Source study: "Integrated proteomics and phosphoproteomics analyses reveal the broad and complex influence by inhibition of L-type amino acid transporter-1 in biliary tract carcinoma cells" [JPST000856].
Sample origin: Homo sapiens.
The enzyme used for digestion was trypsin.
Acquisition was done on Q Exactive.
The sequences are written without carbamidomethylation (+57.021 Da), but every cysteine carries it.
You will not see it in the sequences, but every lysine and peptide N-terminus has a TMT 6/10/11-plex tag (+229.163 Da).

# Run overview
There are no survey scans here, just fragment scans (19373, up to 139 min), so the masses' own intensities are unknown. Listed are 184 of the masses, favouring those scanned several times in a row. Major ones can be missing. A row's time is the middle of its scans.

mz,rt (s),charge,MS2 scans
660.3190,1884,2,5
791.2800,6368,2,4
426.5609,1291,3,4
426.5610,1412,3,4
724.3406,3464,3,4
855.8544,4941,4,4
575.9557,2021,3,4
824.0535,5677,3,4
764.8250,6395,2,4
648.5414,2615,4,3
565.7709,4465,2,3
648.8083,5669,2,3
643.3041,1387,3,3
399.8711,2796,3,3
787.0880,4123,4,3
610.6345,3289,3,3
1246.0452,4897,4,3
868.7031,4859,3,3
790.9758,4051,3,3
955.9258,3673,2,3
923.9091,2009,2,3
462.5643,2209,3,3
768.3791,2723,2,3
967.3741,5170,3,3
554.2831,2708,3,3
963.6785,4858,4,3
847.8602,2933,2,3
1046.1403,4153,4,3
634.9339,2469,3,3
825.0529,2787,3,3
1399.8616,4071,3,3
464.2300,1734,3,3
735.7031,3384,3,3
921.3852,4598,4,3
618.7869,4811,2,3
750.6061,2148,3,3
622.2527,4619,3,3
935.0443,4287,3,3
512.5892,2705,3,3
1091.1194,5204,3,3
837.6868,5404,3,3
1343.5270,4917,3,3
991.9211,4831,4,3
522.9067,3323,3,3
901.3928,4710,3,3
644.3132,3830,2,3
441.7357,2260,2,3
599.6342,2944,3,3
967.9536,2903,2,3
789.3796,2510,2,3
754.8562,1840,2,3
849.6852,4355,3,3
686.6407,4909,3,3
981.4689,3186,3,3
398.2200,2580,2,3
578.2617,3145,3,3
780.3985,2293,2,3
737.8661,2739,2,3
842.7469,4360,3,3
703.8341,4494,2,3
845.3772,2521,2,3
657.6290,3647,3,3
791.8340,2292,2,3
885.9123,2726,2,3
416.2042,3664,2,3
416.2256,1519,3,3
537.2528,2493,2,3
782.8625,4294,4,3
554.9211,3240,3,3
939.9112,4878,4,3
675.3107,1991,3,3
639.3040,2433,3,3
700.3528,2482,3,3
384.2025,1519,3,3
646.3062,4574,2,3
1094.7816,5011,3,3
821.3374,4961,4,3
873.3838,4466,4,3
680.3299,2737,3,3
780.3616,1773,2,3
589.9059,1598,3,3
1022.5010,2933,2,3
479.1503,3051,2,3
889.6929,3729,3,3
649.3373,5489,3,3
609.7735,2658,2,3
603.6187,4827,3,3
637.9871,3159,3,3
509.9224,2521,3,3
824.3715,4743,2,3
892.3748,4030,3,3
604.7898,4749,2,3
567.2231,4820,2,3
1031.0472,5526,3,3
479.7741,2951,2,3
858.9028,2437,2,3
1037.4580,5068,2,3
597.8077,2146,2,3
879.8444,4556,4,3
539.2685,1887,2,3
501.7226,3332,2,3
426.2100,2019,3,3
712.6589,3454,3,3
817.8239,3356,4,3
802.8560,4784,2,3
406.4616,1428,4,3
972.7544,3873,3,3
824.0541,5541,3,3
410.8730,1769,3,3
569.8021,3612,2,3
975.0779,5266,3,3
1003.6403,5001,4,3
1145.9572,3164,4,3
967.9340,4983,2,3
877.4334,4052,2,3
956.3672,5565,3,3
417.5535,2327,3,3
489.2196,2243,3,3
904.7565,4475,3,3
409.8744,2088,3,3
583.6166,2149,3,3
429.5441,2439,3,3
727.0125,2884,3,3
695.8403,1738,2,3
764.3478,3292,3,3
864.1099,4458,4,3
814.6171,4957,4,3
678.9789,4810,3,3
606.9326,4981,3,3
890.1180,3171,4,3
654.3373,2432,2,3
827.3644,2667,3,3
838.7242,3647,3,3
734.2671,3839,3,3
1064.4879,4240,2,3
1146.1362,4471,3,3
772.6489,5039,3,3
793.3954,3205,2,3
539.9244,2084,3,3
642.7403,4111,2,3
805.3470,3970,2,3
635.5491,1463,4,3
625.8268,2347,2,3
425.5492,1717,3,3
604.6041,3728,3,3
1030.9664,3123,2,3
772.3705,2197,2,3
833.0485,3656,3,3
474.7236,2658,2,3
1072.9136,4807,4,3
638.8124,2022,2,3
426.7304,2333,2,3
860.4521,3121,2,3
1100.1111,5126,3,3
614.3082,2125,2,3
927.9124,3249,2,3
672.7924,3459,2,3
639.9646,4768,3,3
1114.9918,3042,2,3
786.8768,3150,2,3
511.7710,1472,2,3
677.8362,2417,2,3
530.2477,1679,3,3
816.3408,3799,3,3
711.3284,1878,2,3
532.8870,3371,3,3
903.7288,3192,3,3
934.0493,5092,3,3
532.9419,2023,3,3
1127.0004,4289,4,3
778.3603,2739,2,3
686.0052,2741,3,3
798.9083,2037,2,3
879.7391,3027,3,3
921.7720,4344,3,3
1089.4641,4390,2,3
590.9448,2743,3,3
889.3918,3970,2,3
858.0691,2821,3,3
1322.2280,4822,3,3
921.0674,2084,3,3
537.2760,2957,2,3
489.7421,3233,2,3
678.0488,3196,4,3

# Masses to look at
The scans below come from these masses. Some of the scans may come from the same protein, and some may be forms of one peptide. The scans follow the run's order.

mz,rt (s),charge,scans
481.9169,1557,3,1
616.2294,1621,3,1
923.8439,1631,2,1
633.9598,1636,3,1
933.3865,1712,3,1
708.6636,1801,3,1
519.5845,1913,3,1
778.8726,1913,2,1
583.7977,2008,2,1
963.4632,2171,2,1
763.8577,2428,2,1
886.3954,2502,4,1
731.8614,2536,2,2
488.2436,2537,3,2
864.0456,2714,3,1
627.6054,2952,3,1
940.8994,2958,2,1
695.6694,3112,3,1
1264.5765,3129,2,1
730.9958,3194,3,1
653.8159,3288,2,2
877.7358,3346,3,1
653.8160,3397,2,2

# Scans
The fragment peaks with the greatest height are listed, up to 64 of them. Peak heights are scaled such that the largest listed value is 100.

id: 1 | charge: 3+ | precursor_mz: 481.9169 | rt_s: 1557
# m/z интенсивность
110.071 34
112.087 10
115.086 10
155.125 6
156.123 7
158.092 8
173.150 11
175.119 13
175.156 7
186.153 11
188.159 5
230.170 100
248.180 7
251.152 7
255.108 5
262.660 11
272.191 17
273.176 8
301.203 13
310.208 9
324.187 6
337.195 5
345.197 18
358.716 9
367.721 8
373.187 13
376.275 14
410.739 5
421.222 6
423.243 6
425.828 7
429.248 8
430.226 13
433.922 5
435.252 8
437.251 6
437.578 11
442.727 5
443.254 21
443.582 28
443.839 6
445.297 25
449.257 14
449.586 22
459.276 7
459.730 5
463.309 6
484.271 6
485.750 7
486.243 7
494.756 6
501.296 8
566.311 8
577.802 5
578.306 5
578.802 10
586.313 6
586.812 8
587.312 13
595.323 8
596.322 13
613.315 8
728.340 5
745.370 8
Sequence: DREDRS[Phospho]K, probability 95%; DREDKS[Phospho]R, probability 5%
Fragment ions for the first candidate:
230.170,cleaved tag
445.297,y2-H3PO4
345.197,b1
376.275,y1
449.257,precursor-H3PO4^3+
373.187,b4^2+
301.203,y3-H3PO4^2+
112.087,immonium R-NH3
358.716,y4-H3PO4^2+
501.296,b2
745.370,b4
613.315,b3-NH3
485.750,b6-H3PO4^2+
251.152,b2^2+
484.271,b2-NH3
728.340,b4-NH3
442.727,b5-NH3^2+

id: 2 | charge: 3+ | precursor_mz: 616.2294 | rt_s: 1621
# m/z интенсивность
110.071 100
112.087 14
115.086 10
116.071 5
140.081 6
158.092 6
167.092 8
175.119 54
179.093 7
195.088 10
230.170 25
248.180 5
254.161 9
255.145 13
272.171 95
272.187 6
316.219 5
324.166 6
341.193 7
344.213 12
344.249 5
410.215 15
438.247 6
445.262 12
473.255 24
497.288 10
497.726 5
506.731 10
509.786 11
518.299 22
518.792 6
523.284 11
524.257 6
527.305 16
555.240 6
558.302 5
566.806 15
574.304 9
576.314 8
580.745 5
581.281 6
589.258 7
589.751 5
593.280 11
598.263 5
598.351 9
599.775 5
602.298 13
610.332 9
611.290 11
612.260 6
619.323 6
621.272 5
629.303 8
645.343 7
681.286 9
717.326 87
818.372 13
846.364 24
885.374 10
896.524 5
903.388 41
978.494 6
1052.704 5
Sequence: NEEDEGHS[Phospho]NSS[Phospho]PR, probability 80%; NEEDEGHSNS[Phospho]S[Phospho]PR, probability 5%
Fragment ions for the first candidate:
110.071,immonium H
272.171,y2
717.326,b4
175.119,y1
903.388,b6
230.170,cleaved tag
473.255,b2
846.364,b5
112.087,immonium R-NH3
602.298,b3
818.372,a5
255.145,y2-NH3
344.213,b1
445.262,a2
885.374,b6-H2O
195.088,GH internal
254.161,y2-H2O
574.304,a3
167.092,GH-CO internal
341.193,y3-H3PO4
158.092,y1-NH3
555.240,b8-H3PO4^2+
612.260,b9-H3PO4^2+
316.219,a1

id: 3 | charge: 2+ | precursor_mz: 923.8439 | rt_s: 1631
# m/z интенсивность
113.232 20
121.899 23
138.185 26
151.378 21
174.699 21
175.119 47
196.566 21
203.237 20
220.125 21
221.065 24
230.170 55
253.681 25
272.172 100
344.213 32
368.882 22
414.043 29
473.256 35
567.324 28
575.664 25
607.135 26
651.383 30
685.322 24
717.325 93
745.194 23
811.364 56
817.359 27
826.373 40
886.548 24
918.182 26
Sequence: NEEDEGHSNS[Phospho]S[Phospho]PR, probability 45%; NEEDEGHS[Phospho]NSS[Phospho]PR, probability 40%; other, probability 15%
Fragment ions for the first candidate:
272.172,y2
717.325,b4
230.170,cleaved tag
175.119,y1
473.256,b2
344.213,b1

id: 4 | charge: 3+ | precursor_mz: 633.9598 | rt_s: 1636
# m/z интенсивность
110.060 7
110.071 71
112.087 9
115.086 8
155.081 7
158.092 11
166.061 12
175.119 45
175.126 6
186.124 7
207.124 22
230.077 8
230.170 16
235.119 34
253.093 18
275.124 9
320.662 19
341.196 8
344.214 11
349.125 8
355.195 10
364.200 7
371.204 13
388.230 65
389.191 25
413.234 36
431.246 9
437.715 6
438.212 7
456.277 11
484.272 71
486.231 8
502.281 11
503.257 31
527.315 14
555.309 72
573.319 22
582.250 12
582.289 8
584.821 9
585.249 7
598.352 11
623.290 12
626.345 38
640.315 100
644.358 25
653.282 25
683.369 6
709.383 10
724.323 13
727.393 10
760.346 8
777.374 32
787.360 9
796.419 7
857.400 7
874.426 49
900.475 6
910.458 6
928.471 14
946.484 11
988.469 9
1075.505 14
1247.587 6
Sequence: GGS[Phospho]AAATSNPHHDNVR, probability 99%
Fragment ions:
640.315,y5
555.309,b5-H3PO4
110.071,immonium H
484.272,b4-H3PO4
388.230,y3
874.426,y7
175.119,y1
626.345,b6-H3PO4
413.234,b3-H3PO4
235.119,PH internal
777.374,y6
503.257,y4
653.282,b5
389.191,y6^2+
207.124,PH-CO internal
320.662,y5^2+
253.093,HD internal
230.170,cleaved tag
928.471,b9-H3PO4
1075.505,y9
724.323,b6
371.204,y3-NH3
623.290,y5-NH3
582.250,b4
158.092,y1-NH3
344.214,b2
727.393,b7-H3PO4
988.469,y8
275.124,HH internal
112.087,immonium R-NH3
760.346,y6-NH3
486.231,y4-NH3
230.077,DN internal
857.400,y7-NH3
1247.587,y11
437.715,y7^2+

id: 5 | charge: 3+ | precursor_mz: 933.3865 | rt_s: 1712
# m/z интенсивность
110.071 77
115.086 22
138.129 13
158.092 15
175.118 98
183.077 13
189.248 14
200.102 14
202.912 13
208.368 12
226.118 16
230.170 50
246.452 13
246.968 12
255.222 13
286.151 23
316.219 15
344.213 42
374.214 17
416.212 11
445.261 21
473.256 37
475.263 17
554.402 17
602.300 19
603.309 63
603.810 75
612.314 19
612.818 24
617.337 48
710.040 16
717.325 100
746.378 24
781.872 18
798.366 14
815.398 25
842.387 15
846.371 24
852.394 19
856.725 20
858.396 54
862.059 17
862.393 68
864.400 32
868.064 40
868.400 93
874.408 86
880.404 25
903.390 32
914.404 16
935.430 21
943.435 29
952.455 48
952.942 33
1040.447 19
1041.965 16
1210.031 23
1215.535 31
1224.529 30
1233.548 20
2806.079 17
Sequence: NEEDEGHSNSS[Phospho]PRHS[Phospho]EAATAQR, probability 80%; NEEDEGHS[Phospho]NSSPRHS[Phospho]EAATAQR, probability 10%; NEEDEGHSNS[Phospho]SPRHS[Phospho]EAATAQR, probability 5%
Fragment ions for the first candidate:
717.325,b4
175.118,y1
110.071,immonium H
603.810,y11-H3PO4^2+ M+1
603.309,y11-H3PO4^2+
230.170,cleaved tag
617.337,y6
952.455,y9-H3PO4
344.213,b1
473.256,b2
903.390,b6
815.398,y8-H3PO4
846.371,b5
746.378,y7
286.151,y2-NH3
445.261,a2
1040.447,b7
602.300,b3
475.263,y4
374.214,y3
316.219,a1
158.092,y1-NH3
200.102,AQ internal

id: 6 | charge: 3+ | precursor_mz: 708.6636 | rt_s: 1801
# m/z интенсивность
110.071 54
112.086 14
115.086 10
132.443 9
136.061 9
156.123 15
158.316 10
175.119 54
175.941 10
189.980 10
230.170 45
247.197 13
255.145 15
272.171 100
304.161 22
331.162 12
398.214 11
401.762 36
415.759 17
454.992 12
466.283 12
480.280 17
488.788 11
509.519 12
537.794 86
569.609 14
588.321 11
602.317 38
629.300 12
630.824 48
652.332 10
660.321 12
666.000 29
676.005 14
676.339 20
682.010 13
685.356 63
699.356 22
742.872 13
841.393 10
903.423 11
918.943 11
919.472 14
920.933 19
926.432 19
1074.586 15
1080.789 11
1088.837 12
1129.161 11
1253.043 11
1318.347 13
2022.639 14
Sequence: KNEEDEGHSNSS[Phospho]PR, probability 90%; KNEEDEGHSNS[Phospho]SPR, probability 5%
Fragment ions for the first candidate:
272.171,y2
537.794,b5^2+
110.071,immonium H
175.119,y1
630.824,b7^2+
230.170,cleaved tag
602.317,b6^2+
699.356,b8^2+
676.339,precursor-H3PO4^3+ M+1
415.759,b3^2+
480.280,b4^2+
255.145,y2-NH3
1074.586,b5
676.005,precursor-H3PO4^3+
112.086,immonium R-NH3
742.872,b9^2+
629.300,y6-H3PO4

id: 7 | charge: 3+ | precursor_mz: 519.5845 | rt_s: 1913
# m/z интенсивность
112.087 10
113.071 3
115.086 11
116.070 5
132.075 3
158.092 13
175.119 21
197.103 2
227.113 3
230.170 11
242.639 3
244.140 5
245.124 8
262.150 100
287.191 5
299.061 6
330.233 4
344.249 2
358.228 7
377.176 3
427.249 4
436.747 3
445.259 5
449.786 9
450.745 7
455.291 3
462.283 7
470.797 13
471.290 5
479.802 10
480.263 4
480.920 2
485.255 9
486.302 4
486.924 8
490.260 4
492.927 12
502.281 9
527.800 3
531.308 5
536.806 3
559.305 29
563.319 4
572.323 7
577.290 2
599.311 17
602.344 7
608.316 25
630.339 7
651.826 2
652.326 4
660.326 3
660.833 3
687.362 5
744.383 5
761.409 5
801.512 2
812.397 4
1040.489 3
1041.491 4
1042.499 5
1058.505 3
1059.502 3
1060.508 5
Sequence: GASGGAGGRS[Phospho]LDSR, probability 99%
Fragment ions:
262.150,y2
559.305,b5
175.119,y1
599.311,b12-H3PO4^2+
158.092,y1-NH3
230.170,cleaved tag
112.087,immonium R-NH3
502.281,b4
485.255,b10-H3PO4^2+
245.124,y2-NH3
486.924,precursor-H3PO4^3+
602.344,a6
358.228,b2
450.745,b9^2+
630.339,b6
744.383,b8
531.308,a5
445.259,b3
687.362,b7
244.140,y2-H2O
287.191,b1
330.233,a2
427.249,b3-H2O
490.260,y4
377.176,y3

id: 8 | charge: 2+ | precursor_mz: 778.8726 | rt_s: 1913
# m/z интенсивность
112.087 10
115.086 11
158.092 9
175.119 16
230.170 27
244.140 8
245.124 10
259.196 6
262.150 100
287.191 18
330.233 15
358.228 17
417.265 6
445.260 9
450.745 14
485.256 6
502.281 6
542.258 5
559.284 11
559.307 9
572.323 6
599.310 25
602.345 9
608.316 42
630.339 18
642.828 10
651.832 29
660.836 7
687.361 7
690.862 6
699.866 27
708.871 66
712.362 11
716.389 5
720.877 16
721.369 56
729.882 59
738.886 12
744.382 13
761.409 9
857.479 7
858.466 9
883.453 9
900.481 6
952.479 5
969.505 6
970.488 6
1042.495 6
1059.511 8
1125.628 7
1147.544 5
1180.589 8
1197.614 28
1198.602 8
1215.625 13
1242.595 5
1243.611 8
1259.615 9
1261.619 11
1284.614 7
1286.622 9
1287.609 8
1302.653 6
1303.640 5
Same neutral mass as scan 7, at another charge and at about the same time. Recurring here: that scan's b4, b5, b6, b7, b8, b9^2+, y1 and y2.
Sequence: GASGGAGGRS[Phospho]LDSR, probability 85%; GASGGAGGRSLDS[Phospho]R, probability 10%
Fragment ions for the first candidate:
262.150,y2
729.882,precursor-H3PO4^2+
1197.614,b12-H3PO4
230.170,cleaved tag
599.310,b12-H3PO4^2+
630.339,b6
287.191,b1
358.228,b2
175.119,y1
330.233,a2
450.745,b9^2+
744.382,b8
559.284,y5-H3PO4
642.828,b13-H3PO4^2+
112.087,immonium R-NH3
245.124,y2-NH3
445.260,b3
883.453,b9-NH3
602.345,a6
158.092,y1-NH3
559.307,b5
244.140,y2-H2O
687.361,b7
502.281,b4
485.256,b10-H3PO4^2+
900.481,b9
259.196,a1
417.265,a3
969.505,b10-H3PO4
716.389,a8

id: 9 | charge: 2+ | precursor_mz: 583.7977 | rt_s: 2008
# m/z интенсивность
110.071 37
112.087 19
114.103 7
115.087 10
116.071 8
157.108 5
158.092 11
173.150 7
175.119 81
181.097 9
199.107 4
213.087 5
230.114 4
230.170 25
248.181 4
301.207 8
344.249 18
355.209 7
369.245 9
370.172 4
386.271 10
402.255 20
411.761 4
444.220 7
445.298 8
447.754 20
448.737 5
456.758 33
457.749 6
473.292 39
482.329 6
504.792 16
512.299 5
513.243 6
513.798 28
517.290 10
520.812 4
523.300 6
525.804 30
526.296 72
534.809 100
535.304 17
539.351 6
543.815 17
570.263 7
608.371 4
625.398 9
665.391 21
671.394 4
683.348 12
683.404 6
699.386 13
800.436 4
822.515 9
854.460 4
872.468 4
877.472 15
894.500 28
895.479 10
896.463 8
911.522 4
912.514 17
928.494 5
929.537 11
Sequence: RLGS[Phospho]GPDR, probability 99%
Fragment ions:
534.809,precursor-H3PO4^2+
175.119,y1
894.500,b7-H3PO4
230.170,cleaved tag
447.754,b7-H3PO4^2+
112.087,immonium R-NH3
683.348,y7-H3PO4
158.092,y1-NH3
386.271,b1
625.398,b4-H3PO4
444.220,y4
570.263,y6-H3PO4
513.243,y5-H3PO4
482.329,b2-NH3
539.351,b3-NH3
157.108,y1-H2O
370.172,y3-NH3

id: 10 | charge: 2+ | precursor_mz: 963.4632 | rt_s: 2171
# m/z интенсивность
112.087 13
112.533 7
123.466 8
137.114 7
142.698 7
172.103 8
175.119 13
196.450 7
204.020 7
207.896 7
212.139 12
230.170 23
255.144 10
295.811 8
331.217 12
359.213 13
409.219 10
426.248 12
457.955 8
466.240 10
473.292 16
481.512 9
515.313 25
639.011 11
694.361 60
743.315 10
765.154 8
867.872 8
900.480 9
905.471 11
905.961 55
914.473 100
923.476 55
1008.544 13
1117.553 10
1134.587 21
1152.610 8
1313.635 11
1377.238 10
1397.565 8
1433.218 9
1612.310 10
Sequence: ERGPGPGQGS[Phospho]PGGGPGPR, probability 90%
Fragment ions:
914.473,precursor-H3PO4^2+
694.361,y8
515.313,b2
230.170,cleaved tag
1134.587,b10-H3PO4
359.213,b1
1008.544,b8
175.119,y1
112.087,immonium R-NH3
331.217,a1
426.248,y4
1313.635,y16-H3PO4
466.240,y5-NH3
409.219,y4-NH3
255.144,y2-NH3

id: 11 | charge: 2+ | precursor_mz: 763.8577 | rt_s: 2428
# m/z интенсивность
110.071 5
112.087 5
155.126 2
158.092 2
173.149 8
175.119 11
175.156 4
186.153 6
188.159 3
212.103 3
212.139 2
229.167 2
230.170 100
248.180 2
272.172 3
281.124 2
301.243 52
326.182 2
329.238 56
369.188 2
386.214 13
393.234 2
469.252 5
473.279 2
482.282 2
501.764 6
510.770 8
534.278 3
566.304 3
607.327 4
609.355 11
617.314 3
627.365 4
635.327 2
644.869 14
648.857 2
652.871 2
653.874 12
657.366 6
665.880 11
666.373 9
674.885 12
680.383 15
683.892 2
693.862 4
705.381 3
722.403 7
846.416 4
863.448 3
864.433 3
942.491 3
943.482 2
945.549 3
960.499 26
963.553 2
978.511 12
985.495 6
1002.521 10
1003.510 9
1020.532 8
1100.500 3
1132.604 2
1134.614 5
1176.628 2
Sequence: VPGGS[Phospho]PRT[Phospho]PNR, probability 99%
Fragment ions:
230.170,cleaved tag
329.238,b1
301.243,a1
960.499,b7
386.214,y3
175.119,y1
609.355,b5-H3PO4
722.403,y6-H3PO4
112.087,immonium R-NH3
469.252,y4-H3PO4
942.491,b7-H2O
212.103,PGG internal
1100.500,y10-H3PO4
158.092,y1-NH3
369.188,y3-NH3

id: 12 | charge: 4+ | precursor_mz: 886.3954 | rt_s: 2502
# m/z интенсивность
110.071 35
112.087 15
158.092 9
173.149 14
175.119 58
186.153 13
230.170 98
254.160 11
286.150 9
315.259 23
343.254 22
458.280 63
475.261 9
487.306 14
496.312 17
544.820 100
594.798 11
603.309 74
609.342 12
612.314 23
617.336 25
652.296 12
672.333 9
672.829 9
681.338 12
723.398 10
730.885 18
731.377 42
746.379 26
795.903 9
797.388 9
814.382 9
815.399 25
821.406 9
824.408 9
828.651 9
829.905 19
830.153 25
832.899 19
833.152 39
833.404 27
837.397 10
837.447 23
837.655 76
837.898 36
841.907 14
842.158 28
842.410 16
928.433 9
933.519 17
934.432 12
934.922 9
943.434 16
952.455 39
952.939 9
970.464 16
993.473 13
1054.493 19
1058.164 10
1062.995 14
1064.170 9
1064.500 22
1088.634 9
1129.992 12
Sequence: IDASKN[Deamidated]EEDEGHS[Phospho]NSS[Phospho]PRHSEAATAQR, probability 90%
Fragment ions:
544.820,b6^2+
230.170,cleaved tag
603.309,y11-H2O^2+
458.280,b2
175.119,y1
731.377,b9^2+
952.455,y9-H2O
110.071,immonium H
833.404,y8
746.379,y7
617.336,y6
815.399,y8-H2O
612.314,y11^2+
315.259,a1
343.254,b1
970.464,y9
112.087,immonium R-NH3
487.306,b5^2+
609.342,b7^2+
254.160,PR internal
795.903,b10^2+
475.261,y4
158.092,y1-NH3
1088.634,b6
824.408,b11^2+
286.150,y2-NH3

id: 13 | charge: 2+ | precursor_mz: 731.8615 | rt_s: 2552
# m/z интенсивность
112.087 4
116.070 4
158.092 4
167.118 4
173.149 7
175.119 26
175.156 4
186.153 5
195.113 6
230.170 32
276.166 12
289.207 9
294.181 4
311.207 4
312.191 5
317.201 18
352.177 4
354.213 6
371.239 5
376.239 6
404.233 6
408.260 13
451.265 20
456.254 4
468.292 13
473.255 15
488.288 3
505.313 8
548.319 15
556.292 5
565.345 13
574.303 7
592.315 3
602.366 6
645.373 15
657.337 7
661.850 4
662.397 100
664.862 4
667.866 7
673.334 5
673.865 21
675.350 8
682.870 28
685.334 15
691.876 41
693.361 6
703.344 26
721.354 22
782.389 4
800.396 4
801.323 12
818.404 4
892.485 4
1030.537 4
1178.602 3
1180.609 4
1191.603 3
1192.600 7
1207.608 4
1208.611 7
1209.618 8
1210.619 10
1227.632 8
Sequence: SSS[Phospho]TEPPPPVR, probability 95%
Fragment ions:
662.397,y6
230.170,cleaved tag
682.870,precursor-H3PO4^2+
175.119,y1
703.344,b5-H3PO4
451.265,y4-NH3
317.201,b1
473.255,b3-H3PO4
645.373,y6-NH3
548.319,y5-NH3
468.292,y4
565.345,y5
801.323,b5
289.207,a1
574.303,b4-H3PO4
354.213,y3-NH3
376.239,a2
404.233,b2
195.113,PP internal
371.239,y3
167.118,PP-CO internal
800.396,b6-H3PO4
112.087,immonium R-NH3
892.485,y8
158.092,y1-NH3
294.181,PPV internal
488.288,PPPPV internal

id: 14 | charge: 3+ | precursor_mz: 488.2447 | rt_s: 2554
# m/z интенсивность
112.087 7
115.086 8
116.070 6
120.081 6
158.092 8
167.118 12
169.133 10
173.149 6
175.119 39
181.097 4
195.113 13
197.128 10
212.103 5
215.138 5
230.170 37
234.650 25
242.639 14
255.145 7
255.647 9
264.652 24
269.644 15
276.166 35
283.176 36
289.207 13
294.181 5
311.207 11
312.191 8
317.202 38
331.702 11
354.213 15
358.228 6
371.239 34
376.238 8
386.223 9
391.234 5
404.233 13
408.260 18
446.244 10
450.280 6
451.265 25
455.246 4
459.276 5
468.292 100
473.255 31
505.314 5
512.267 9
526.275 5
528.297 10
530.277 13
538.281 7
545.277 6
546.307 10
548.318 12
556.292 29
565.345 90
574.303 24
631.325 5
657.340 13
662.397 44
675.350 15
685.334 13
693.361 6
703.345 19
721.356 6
Same neutral mass as scan 13, at another charge and at about the same time. Shared peaks include scan 13's b1, b2, y1, y3, y4, y5 and y6.
Sequence: SSS[Phospho]TEPPPPVR, probability 75%; SSST[Phospho]EPPPPVR, probability 25%
Fragment ions for the first candidate:
468.292,y4
565.345,y5
662.397,y6
175.119,y1
317.202,b1
230.170,cleaved tag
283.176,y5^2+
371.239,y3
473.255,b3-H3PO4
234.650,y4^2+
451.265,y4-NH3
574.303,b4-H3PO4
703.345,b5-H3PO4
354.213,y3-NH3
289.207,a1
195.113,PP internal
404.233,b2
548.318,y5-NH3
167.118,PP-CO internal
331.702,y6^2+
197.128,PV internal
169.133,PV-CO internal
386.223,b2-H2O
158.092,y1-NH3
376.238,a2
112.087,immonium R-NH3
450.280,y4-H2O
294.181,PPV internal
391.234,PPPV internal

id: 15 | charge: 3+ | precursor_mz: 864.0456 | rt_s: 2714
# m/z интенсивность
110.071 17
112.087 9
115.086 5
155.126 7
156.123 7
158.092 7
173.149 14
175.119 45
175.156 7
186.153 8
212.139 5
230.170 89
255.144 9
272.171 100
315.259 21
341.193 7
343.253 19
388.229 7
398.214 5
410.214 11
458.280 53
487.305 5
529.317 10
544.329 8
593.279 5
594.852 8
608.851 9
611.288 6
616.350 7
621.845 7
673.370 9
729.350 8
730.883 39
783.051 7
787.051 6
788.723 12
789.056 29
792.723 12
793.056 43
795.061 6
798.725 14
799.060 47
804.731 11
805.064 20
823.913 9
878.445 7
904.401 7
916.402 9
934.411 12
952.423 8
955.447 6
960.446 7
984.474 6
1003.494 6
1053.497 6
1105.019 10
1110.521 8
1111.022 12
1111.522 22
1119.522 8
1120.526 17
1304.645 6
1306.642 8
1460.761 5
Relative to scan 12, this peptide measures about 952.44 Da lighter. The peaks in common include that scan's b1, b2, b5^2+ and y1.
Sequence: IDASKNEEDEGHSNS[Phospho]S[Phospho]PR, probability 55%; IDASKNEEDEGHS[Phospho]NSS[Phospho]PR, probability 45%
Fragment ions for the first candidate:
272.171,y2
230.170,cleaved tag
458.280,b2
175.119,y1
730.883,b9^2+
315.259,a1
343.253,b1
110.071,immonium H
529.317,b3
608.851,b7^2+
255.144,y2-NH3
112.087,immonium R-NH3
823.913,b11^2+
673.370,b8^2+
544.329,b6^2+
616.350,b4
158.092,y1-NH3
341.193,y3-H3PO4
984.474,b14-NH3^2+
487.305,b5^2+
1460.761,b9

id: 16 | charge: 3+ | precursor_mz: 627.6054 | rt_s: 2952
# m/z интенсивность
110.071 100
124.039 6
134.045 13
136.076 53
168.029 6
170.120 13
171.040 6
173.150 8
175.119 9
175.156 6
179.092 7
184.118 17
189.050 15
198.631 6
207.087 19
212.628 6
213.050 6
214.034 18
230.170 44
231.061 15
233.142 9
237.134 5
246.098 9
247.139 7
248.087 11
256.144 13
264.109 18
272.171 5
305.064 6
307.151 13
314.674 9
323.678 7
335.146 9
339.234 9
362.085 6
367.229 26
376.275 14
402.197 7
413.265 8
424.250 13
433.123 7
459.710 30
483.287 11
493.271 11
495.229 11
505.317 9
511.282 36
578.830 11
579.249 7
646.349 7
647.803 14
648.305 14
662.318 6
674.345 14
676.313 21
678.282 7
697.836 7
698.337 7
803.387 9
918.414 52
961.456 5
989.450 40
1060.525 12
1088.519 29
Sequence: HGSYEDAVHS[Phospho]GALND, probability 99%
Fragment ions:
110.071,immonium H
136.076,immonium Y
918.414,b6
230.170,cleaved tag
989.450,b7
511.282,b3
459.710,b6^2+
1088.519,b8
367.229,b1
676.313,b11-H3PO4^2+
184.118,b1^2+
231.061,y2-NH3
648.305,b10-H3PO4^2+ M+1
647.803,b10-H3PO4^2+
674.345,b4
424.250,b2
256.144,b3^2+
134.045,y1
1060.525,a8
248.087,y2
493.271,b3-H2O
483.287,a3
495.229,b7^2+
803.387,b5
339.234,a1
433.123,HS[Phospho]GA internal
402.197,b5^2+
646.349,a4
247.139,b3-H2O^2+
305.064,HS[Phospho] internal
212.628,b2^2+
362.085,HS[Phospho]G internal
961.456,a7
237.134,VH internal

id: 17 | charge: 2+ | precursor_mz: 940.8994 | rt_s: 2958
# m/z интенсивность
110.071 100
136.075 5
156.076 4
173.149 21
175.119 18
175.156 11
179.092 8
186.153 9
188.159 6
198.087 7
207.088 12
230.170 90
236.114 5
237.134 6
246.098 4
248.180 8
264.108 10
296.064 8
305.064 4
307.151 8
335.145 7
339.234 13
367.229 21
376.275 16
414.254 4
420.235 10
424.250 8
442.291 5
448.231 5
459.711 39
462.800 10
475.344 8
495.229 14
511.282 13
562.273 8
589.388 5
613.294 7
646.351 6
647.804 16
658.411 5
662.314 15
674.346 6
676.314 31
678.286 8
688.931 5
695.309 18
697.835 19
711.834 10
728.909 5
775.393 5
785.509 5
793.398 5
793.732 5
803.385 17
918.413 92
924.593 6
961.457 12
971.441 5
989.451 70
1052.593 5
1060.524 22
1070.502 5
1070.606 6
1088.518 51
The same neutral mass as scan 16, in a different charge state and at about the same time. Shared peaks include that scan's b2, b3, b4, b5, b6, b7, b7^2+ and b8.
Sequence: HGSYEDAVHS[Phospho]GALND, probability 90%
Fragment ions:
110.071,immonium H
918.413,b6
230.170,cleaved tag
989.451,b7
1088.518,b8
676.314,b11-H3PO4^2+
1060.524,a8
367.229,b1
695.309,y7-H3PO4
803.385,b5
647.804,b10-H3PO4^2+
495.229,b7^2+
511.282,b3
339.234,a1
961.457,a7
711.834,b12-H3PO4^2+
296.064,S[Phospho]GA internal
424.250,b2
613.294,b9^2+
674.346,b4
646.351,a4
237.134,VH internal
775.393,a5
971.441,b7-H2O
136.075,immonium Y
1070.502,b8-H2O
305.064,HS[Phospho] internal

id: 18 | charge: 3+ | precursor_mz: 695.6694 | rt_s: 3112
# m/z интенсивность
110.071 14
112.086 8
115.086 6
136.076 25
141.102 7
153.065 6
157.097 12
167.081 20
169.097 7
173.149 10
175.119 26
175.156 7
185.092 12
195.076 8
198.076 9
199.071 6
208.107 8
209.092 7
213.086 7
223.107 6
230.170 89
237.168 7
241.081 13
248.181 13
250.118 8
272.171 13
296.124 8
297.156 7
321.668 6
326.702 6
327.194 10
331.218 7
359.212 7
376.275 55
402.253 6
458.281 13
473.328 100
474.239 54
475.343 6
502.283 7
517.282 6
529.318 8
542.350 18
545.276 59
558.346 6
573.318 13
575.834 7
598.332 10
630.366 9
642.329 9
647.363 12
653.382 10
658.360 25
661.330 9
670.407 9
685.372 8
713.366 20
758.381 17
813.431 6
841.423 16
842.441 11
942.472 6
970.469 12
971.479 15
Sequence: EDAPAQEPSYQS[Phospho]PK, probability 98%
Fragment ions:
473.328,y2
230.170,cleaved tag
545.276,b3
376.275,y1
474.239,b2
136.076,immonium Y
713.366,b5
167.081,PS-H2O internal
542.350,y3-H3PO4
841.423,b6
185.092,PS internal
157.097,PS-CO internal
970.469,b7
670.407,y4-H3PO4
642.329,b4
685.372,a5
297.156,PAQ internal
141.102,AP-CO internal
237.168,y2^2+
359.212,b1
331.218,a1
169.097,AP internal
517.282,a3
813.431,a6
942.472,a7

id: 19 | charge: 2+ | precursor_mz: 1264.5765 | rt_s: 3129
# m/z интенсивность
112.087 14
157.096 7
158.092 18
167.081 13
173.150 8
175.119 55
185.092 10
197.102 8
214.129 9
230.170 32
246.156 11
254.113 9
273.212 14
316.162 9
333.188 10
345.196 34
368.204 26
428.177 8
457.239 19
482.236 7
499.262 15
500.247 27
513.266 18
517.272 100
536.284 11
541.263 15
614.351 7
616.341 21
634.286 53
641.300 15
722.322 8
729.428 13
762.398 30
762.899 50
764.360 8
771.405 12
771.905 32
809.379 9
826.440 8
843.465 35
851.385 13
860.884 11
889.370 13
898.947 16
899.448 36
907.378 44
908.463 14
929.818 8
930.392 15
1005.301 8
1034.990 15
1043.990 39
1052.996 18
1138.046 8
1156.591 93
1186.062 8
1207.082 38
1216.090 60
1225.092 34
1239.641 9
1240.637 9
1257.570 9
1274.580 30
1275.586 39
Sequence: DSSDSADGRAT[Phospho]PSENLVPSSAR, probability 98%
Fragment ions:
517.272,y5
1156.591,y11
175.119,y1
634.286,b4
762.899,y15-H3PO4^2+ M+1
907.378,b7
1275.586,b11-H3PO4 M+1
843.465,y8
345.196,b1
230.170,cleaved tag
762.398,y15-H3PO4^2+
1274.580,b11-H3PO4
500.247,y5-NH3
616.341,y6
158.092,y1-NH3
898.947,y18-H3PO4^2+
499.262,y5-H2O
541.263,PSENL internal
112.087,immonium R-NH3
851.385,b15-H3PO4^2+
889.370,b7-H2O
729.428,y7
167.081,PS-H2O internal
246.156,y2
185.092,PS internal
333.188,y3
1240.637,y12-H3PO4 M+1
1239.641,y12-H3PO4
214.129,GR internal
316.162,y3-NH3
826.440,y8-NH3
428.177,PSEN internal
157.096,PS-CO internal

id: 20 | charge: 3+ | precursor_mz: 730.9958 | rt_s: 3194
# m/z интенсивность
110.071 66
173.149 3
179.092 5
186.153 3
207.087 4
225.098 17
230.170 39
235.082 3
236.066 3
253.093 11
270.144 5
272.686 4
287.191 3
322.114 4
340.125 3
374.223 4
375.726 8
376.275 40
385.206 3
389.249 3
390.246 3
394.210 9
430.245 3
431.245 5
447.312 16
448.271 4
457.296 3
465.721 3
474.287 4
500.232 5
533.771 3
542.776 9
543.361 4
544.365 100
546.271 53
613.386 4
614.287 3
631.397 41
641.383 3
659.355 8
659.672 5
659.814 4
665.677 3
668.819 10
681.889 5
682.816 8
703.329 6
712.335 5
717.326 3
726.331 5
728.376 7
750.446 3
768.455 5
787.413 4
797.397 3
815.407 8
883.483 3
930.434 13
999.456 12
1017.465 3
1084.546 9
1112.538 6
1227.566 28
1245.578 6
Sequence: GSGDIS[Phospho]SDS[Phospho]IDHSPAK, probability 35%; GSGDIS[Phospho]SDSIDHS[Phospho]PAK, probability 20%; GSGDISS[Phospho]DS[Phospho]IDHSPAK, probability 20%; GSGDISS[Phospho]DSIDHS[Phospho]PAK, probability 15%
Fragment ions for the first candidate:
544.365,y3
110.071,immonium H
546.271,b4
631.397,y4
376.275,y1
230.170,cleaved tag
225.098,HS internal
447.312,y2
930.434,b8-H3PO4
253.093,DH internal
375.726,y5-H2O^2+
659.355,b5
815.407,b7-H3PO4
728.376,b6-H3PO4
431.245,b3
768.455,y5
613.386,y4-H2O
322.114,DHS-H2O internal
207.087,HS-H2O internal
374.223,b2
272.686,y3^2+
287.191,b1
340.125,DHS internal
883.483,y6
750.446,y5-H2O

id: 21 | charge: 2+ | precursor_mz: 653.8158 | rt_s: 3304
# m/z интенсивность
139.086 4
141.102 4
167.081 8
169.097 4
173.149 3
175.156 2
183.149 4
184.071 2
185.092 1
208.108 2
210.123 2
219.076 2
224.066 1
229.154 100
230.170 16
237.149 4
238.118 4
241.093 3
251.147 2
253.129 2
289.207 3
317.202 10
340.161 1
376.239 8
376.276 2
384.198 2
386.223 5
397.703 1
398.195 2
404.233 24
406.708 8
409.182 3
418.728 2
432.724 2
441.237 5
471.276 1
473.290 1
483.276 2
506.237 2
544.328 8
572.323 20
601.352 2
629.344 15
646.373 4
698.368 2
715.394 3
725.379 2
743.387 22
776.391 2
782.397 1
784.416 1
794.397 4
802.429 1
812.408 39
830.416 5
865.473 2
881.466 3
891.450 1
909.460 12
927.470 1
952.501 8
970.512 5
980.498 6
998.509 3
Sequence: SSPAGNS[Phospho]PAPL, probability 99%
Fragment ions:
229.154,y2
812.408,b7-H3PO4
404.233,b2
743.387,b6
572.323,b4
230.170,cleaved tag
629.344,b5
909.460,b8-H3PO4
317.202,b1
376.239,a2
544.328,a4
167.081,SP-H2O internal
980.498,b9-H3PO4
386.223,b2-H2O
169.097,PA internal
141.102,PA-CO internal
289.207,a1
715.394,a6
601.352,a5
483.276,b3-H2O
725.379,b6-H2O
340.161,PAGN internal
473.290,a3
185.092,SP internal

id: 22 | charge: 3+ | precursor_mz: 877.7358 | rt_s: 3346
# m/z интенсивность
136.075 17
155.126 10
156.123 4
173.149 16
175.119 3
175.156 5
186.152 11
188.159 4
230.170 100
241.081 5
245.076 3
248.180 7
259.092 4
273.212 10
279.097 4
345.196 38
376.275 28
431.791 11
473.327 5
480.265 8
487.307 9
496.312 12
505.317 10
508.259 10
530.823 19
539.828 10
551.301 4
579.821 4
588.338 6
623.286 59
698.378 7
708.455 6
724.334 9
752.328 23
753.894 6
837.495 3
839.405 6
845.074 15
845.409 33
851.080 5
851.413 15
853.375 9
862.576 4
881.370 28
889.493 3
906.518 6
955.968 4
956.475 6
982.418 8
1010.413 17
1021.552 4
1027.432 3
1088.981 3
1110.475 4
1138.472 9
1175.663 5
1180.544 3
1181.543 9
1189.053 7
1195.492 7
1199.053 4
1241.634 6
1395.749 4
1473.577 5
Sequence: DYDEEEQGYDS[Phospho]EKEK, probability 99%
Fragment ions:
230.170,cleaved tag
623.286,b3
345.196,b1
845.409,precursor-H3PO4^3+ M+1
881.370,b5
376.275,y1
752.328,b4
530.823,y5-H3PO4^2+
1010.413,b6
136.075,immonium Y
845.074,precursor-H3PO4^3+
496.312,y4^2+
431.791,y3^2+
505.317,y2
508.259,b2
853.375,a5
1138.472,b7
724.334,a4
487.307,y2-H2O
982.418,a6
480.265,a2
698.378,y8-H3PO4^2+
1195.492,b8
956.475,y12-H3PO4^2+ M+1
588.338,y6-H3PO4^2+
1175.663,y6-H3PO4
241.081,EE-H2O internal
1473.577,b10
1110.475,a7
1395.749,y8-H3PO4
279.097,YD internal
955.968,y12-H3PO4^2+
862.576,y3
259.092,EE internal
245.076,DE internal

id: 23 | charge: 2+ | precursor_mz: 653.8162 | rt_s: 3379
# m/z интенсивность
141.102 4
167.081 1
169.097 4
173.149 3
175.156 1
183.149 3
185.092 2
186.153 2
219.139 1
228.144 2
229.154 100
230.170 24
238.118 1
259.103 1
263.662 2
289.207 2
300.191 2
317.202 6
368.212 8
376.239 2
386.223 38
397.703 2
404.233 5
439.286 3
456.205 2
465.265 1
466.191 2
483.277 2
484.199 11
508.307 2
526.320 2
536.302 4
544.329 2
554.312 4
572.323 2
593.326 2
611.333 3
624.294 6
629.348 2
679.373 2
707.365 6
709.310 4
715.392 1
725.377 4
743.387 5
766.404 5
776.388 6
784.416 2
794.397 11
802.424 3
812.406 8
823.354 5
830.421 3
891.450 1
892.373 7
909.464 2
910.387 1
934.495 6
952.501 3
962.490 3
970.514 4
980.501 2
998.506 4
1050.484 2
Sequence: SS[Phospho]PAGNSPAPL, probability 85%; SSPAGNS[Phospho]PAPL, probability 15%
Fragment ions for the first candidate:
229.154,y2
386.223,b2-H3PO4
230.170,cleaved tag
484.199,b2
812.406,b7-H3PO4
892.373,b7-H2O
317.202,b1
823.354,b6
709.310,b5
169.097,PA internal
141.102,PA-CO internal
554.312,b4-H3PO4
725.377,b6-H3PO4
611.333,b5-H3PO4
909.464,b8-H3PO4
980.501,b9-H3PO4
466.191,b2-H2O
483.277,b3-H3PO4
456.205,a2
289.207,a1
185.092,SP internal
300.191,y3
167.081,SP-H2O internal
259.103,GNS internal
910.387,b7

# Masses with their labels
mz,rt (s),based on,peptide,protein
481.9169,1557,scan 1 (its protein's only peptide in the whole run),DREDRS[Phospho]K,DHX15 (rests on one peptide)
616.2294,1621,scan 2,NEEDEGHS[Phospho]NSS[Phospho]PR (site uncertain),HNRNPD
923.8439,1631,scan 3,NEEDEGHSNS[Phospho]S[Phospho]PR (site uncertain),HNRNPD
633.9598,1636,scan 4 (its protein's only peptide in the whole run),GGS[Phospho]AAATSNPHHDNVR,MFF (or a close relative) (rests on one peptide)
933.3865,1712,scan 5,NEEDEGHSNSS[Phospho]PRHS[Phospho]EAATAQR (site uncertain),HNRNPD
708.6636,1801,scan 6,KNEEDEGHSNSS[Phospho]PR (site uncertain),HNRNPD
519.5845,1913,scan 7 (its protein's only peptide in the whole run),GASGGAGGRS[Phospho]LDSR,TSC22D4 (rests on one peptide)
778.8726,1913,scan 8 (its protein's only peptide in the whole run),GASGGAGGRS[Phospho]LDSR (site uncertain),TSC22D4 (rests on one peptide)
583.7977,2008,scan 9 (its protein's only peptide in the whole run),RLGS[Phospho]GPDR,PWWP2B (rests on one peptide)
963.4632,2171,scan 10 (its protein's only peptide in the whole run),ERGPGPGQGS[Phospho]PGGGPGPR,TRMT44 (rests on one peptide)
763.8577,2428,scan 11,VPGGS[Phospho]PRT[Phospho]PNR,DYNC1LI1
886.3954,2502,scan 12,IDASKN[Deamidated]EEDEGHS[Phospho]NSS[Phospho]PRHSEAATAQR,HNRNPD
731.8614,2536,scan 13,SSS[Phospho]TEPPPPVR,CPSF7
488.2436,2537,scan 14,SSS[Phospho]TEPPPPVR (site uncertain),CPSF7
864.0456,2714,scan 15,IDASKNEEDEGHSNS[Phospho]S[Phospho]PR (site uncertain),HNRNPD
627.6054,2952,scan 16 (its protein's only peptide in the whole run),HGSYEDAVHS[Phospho]GALND,TCP1 (rests on one peptide)
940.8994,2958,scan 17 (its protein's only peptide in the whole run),HGSYEDAVHS[Phospho]GALND,TCP1 (rests on one peptide)
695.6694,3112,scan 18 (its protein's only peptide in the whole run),EDAPAQEPSYQS[Phospho]PK,GLI1 (rests on one peptide)
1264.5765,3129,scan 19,DSSDSADGRAT[Phospho]PSENLVPSSAR,CPSF7
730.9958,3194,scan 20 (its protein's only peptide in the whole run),GSGDIS[Phospho]SDS[Phospho]IDHSPAK (site uncertain),SUV39H2 (rests on one peptide)
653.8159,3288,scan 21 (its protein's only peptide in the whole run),SSPAGNS[Phospho]PAPL,PEG10 (or a close relative) (rests on one peptide)
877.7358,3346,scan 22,DYDEEEQGYDS[Phospho]EKEK,SRSF11
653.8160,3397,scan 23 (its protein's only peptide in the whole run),SS[Phospho]PAGNSPAPL (site uncertain),PEG10 (or a close relative) (rests on one peptide)

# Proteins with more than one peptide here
- Scans 2, 3, 5, 6, 12 and 15: 5 peptides of Heterogeneous nuclear ribonucleoprotein D0 (HNRNPD, Q14103). These scans cover residues 68-94 of its 355 residues.
- Scans 13, 14 and 19: 2 peptides of Cleavage and polyadenylation specificity factor subunit 7 (CPSF7, Q8N684). These scans cover residues 46-56 and 193-214 of its 471 residues.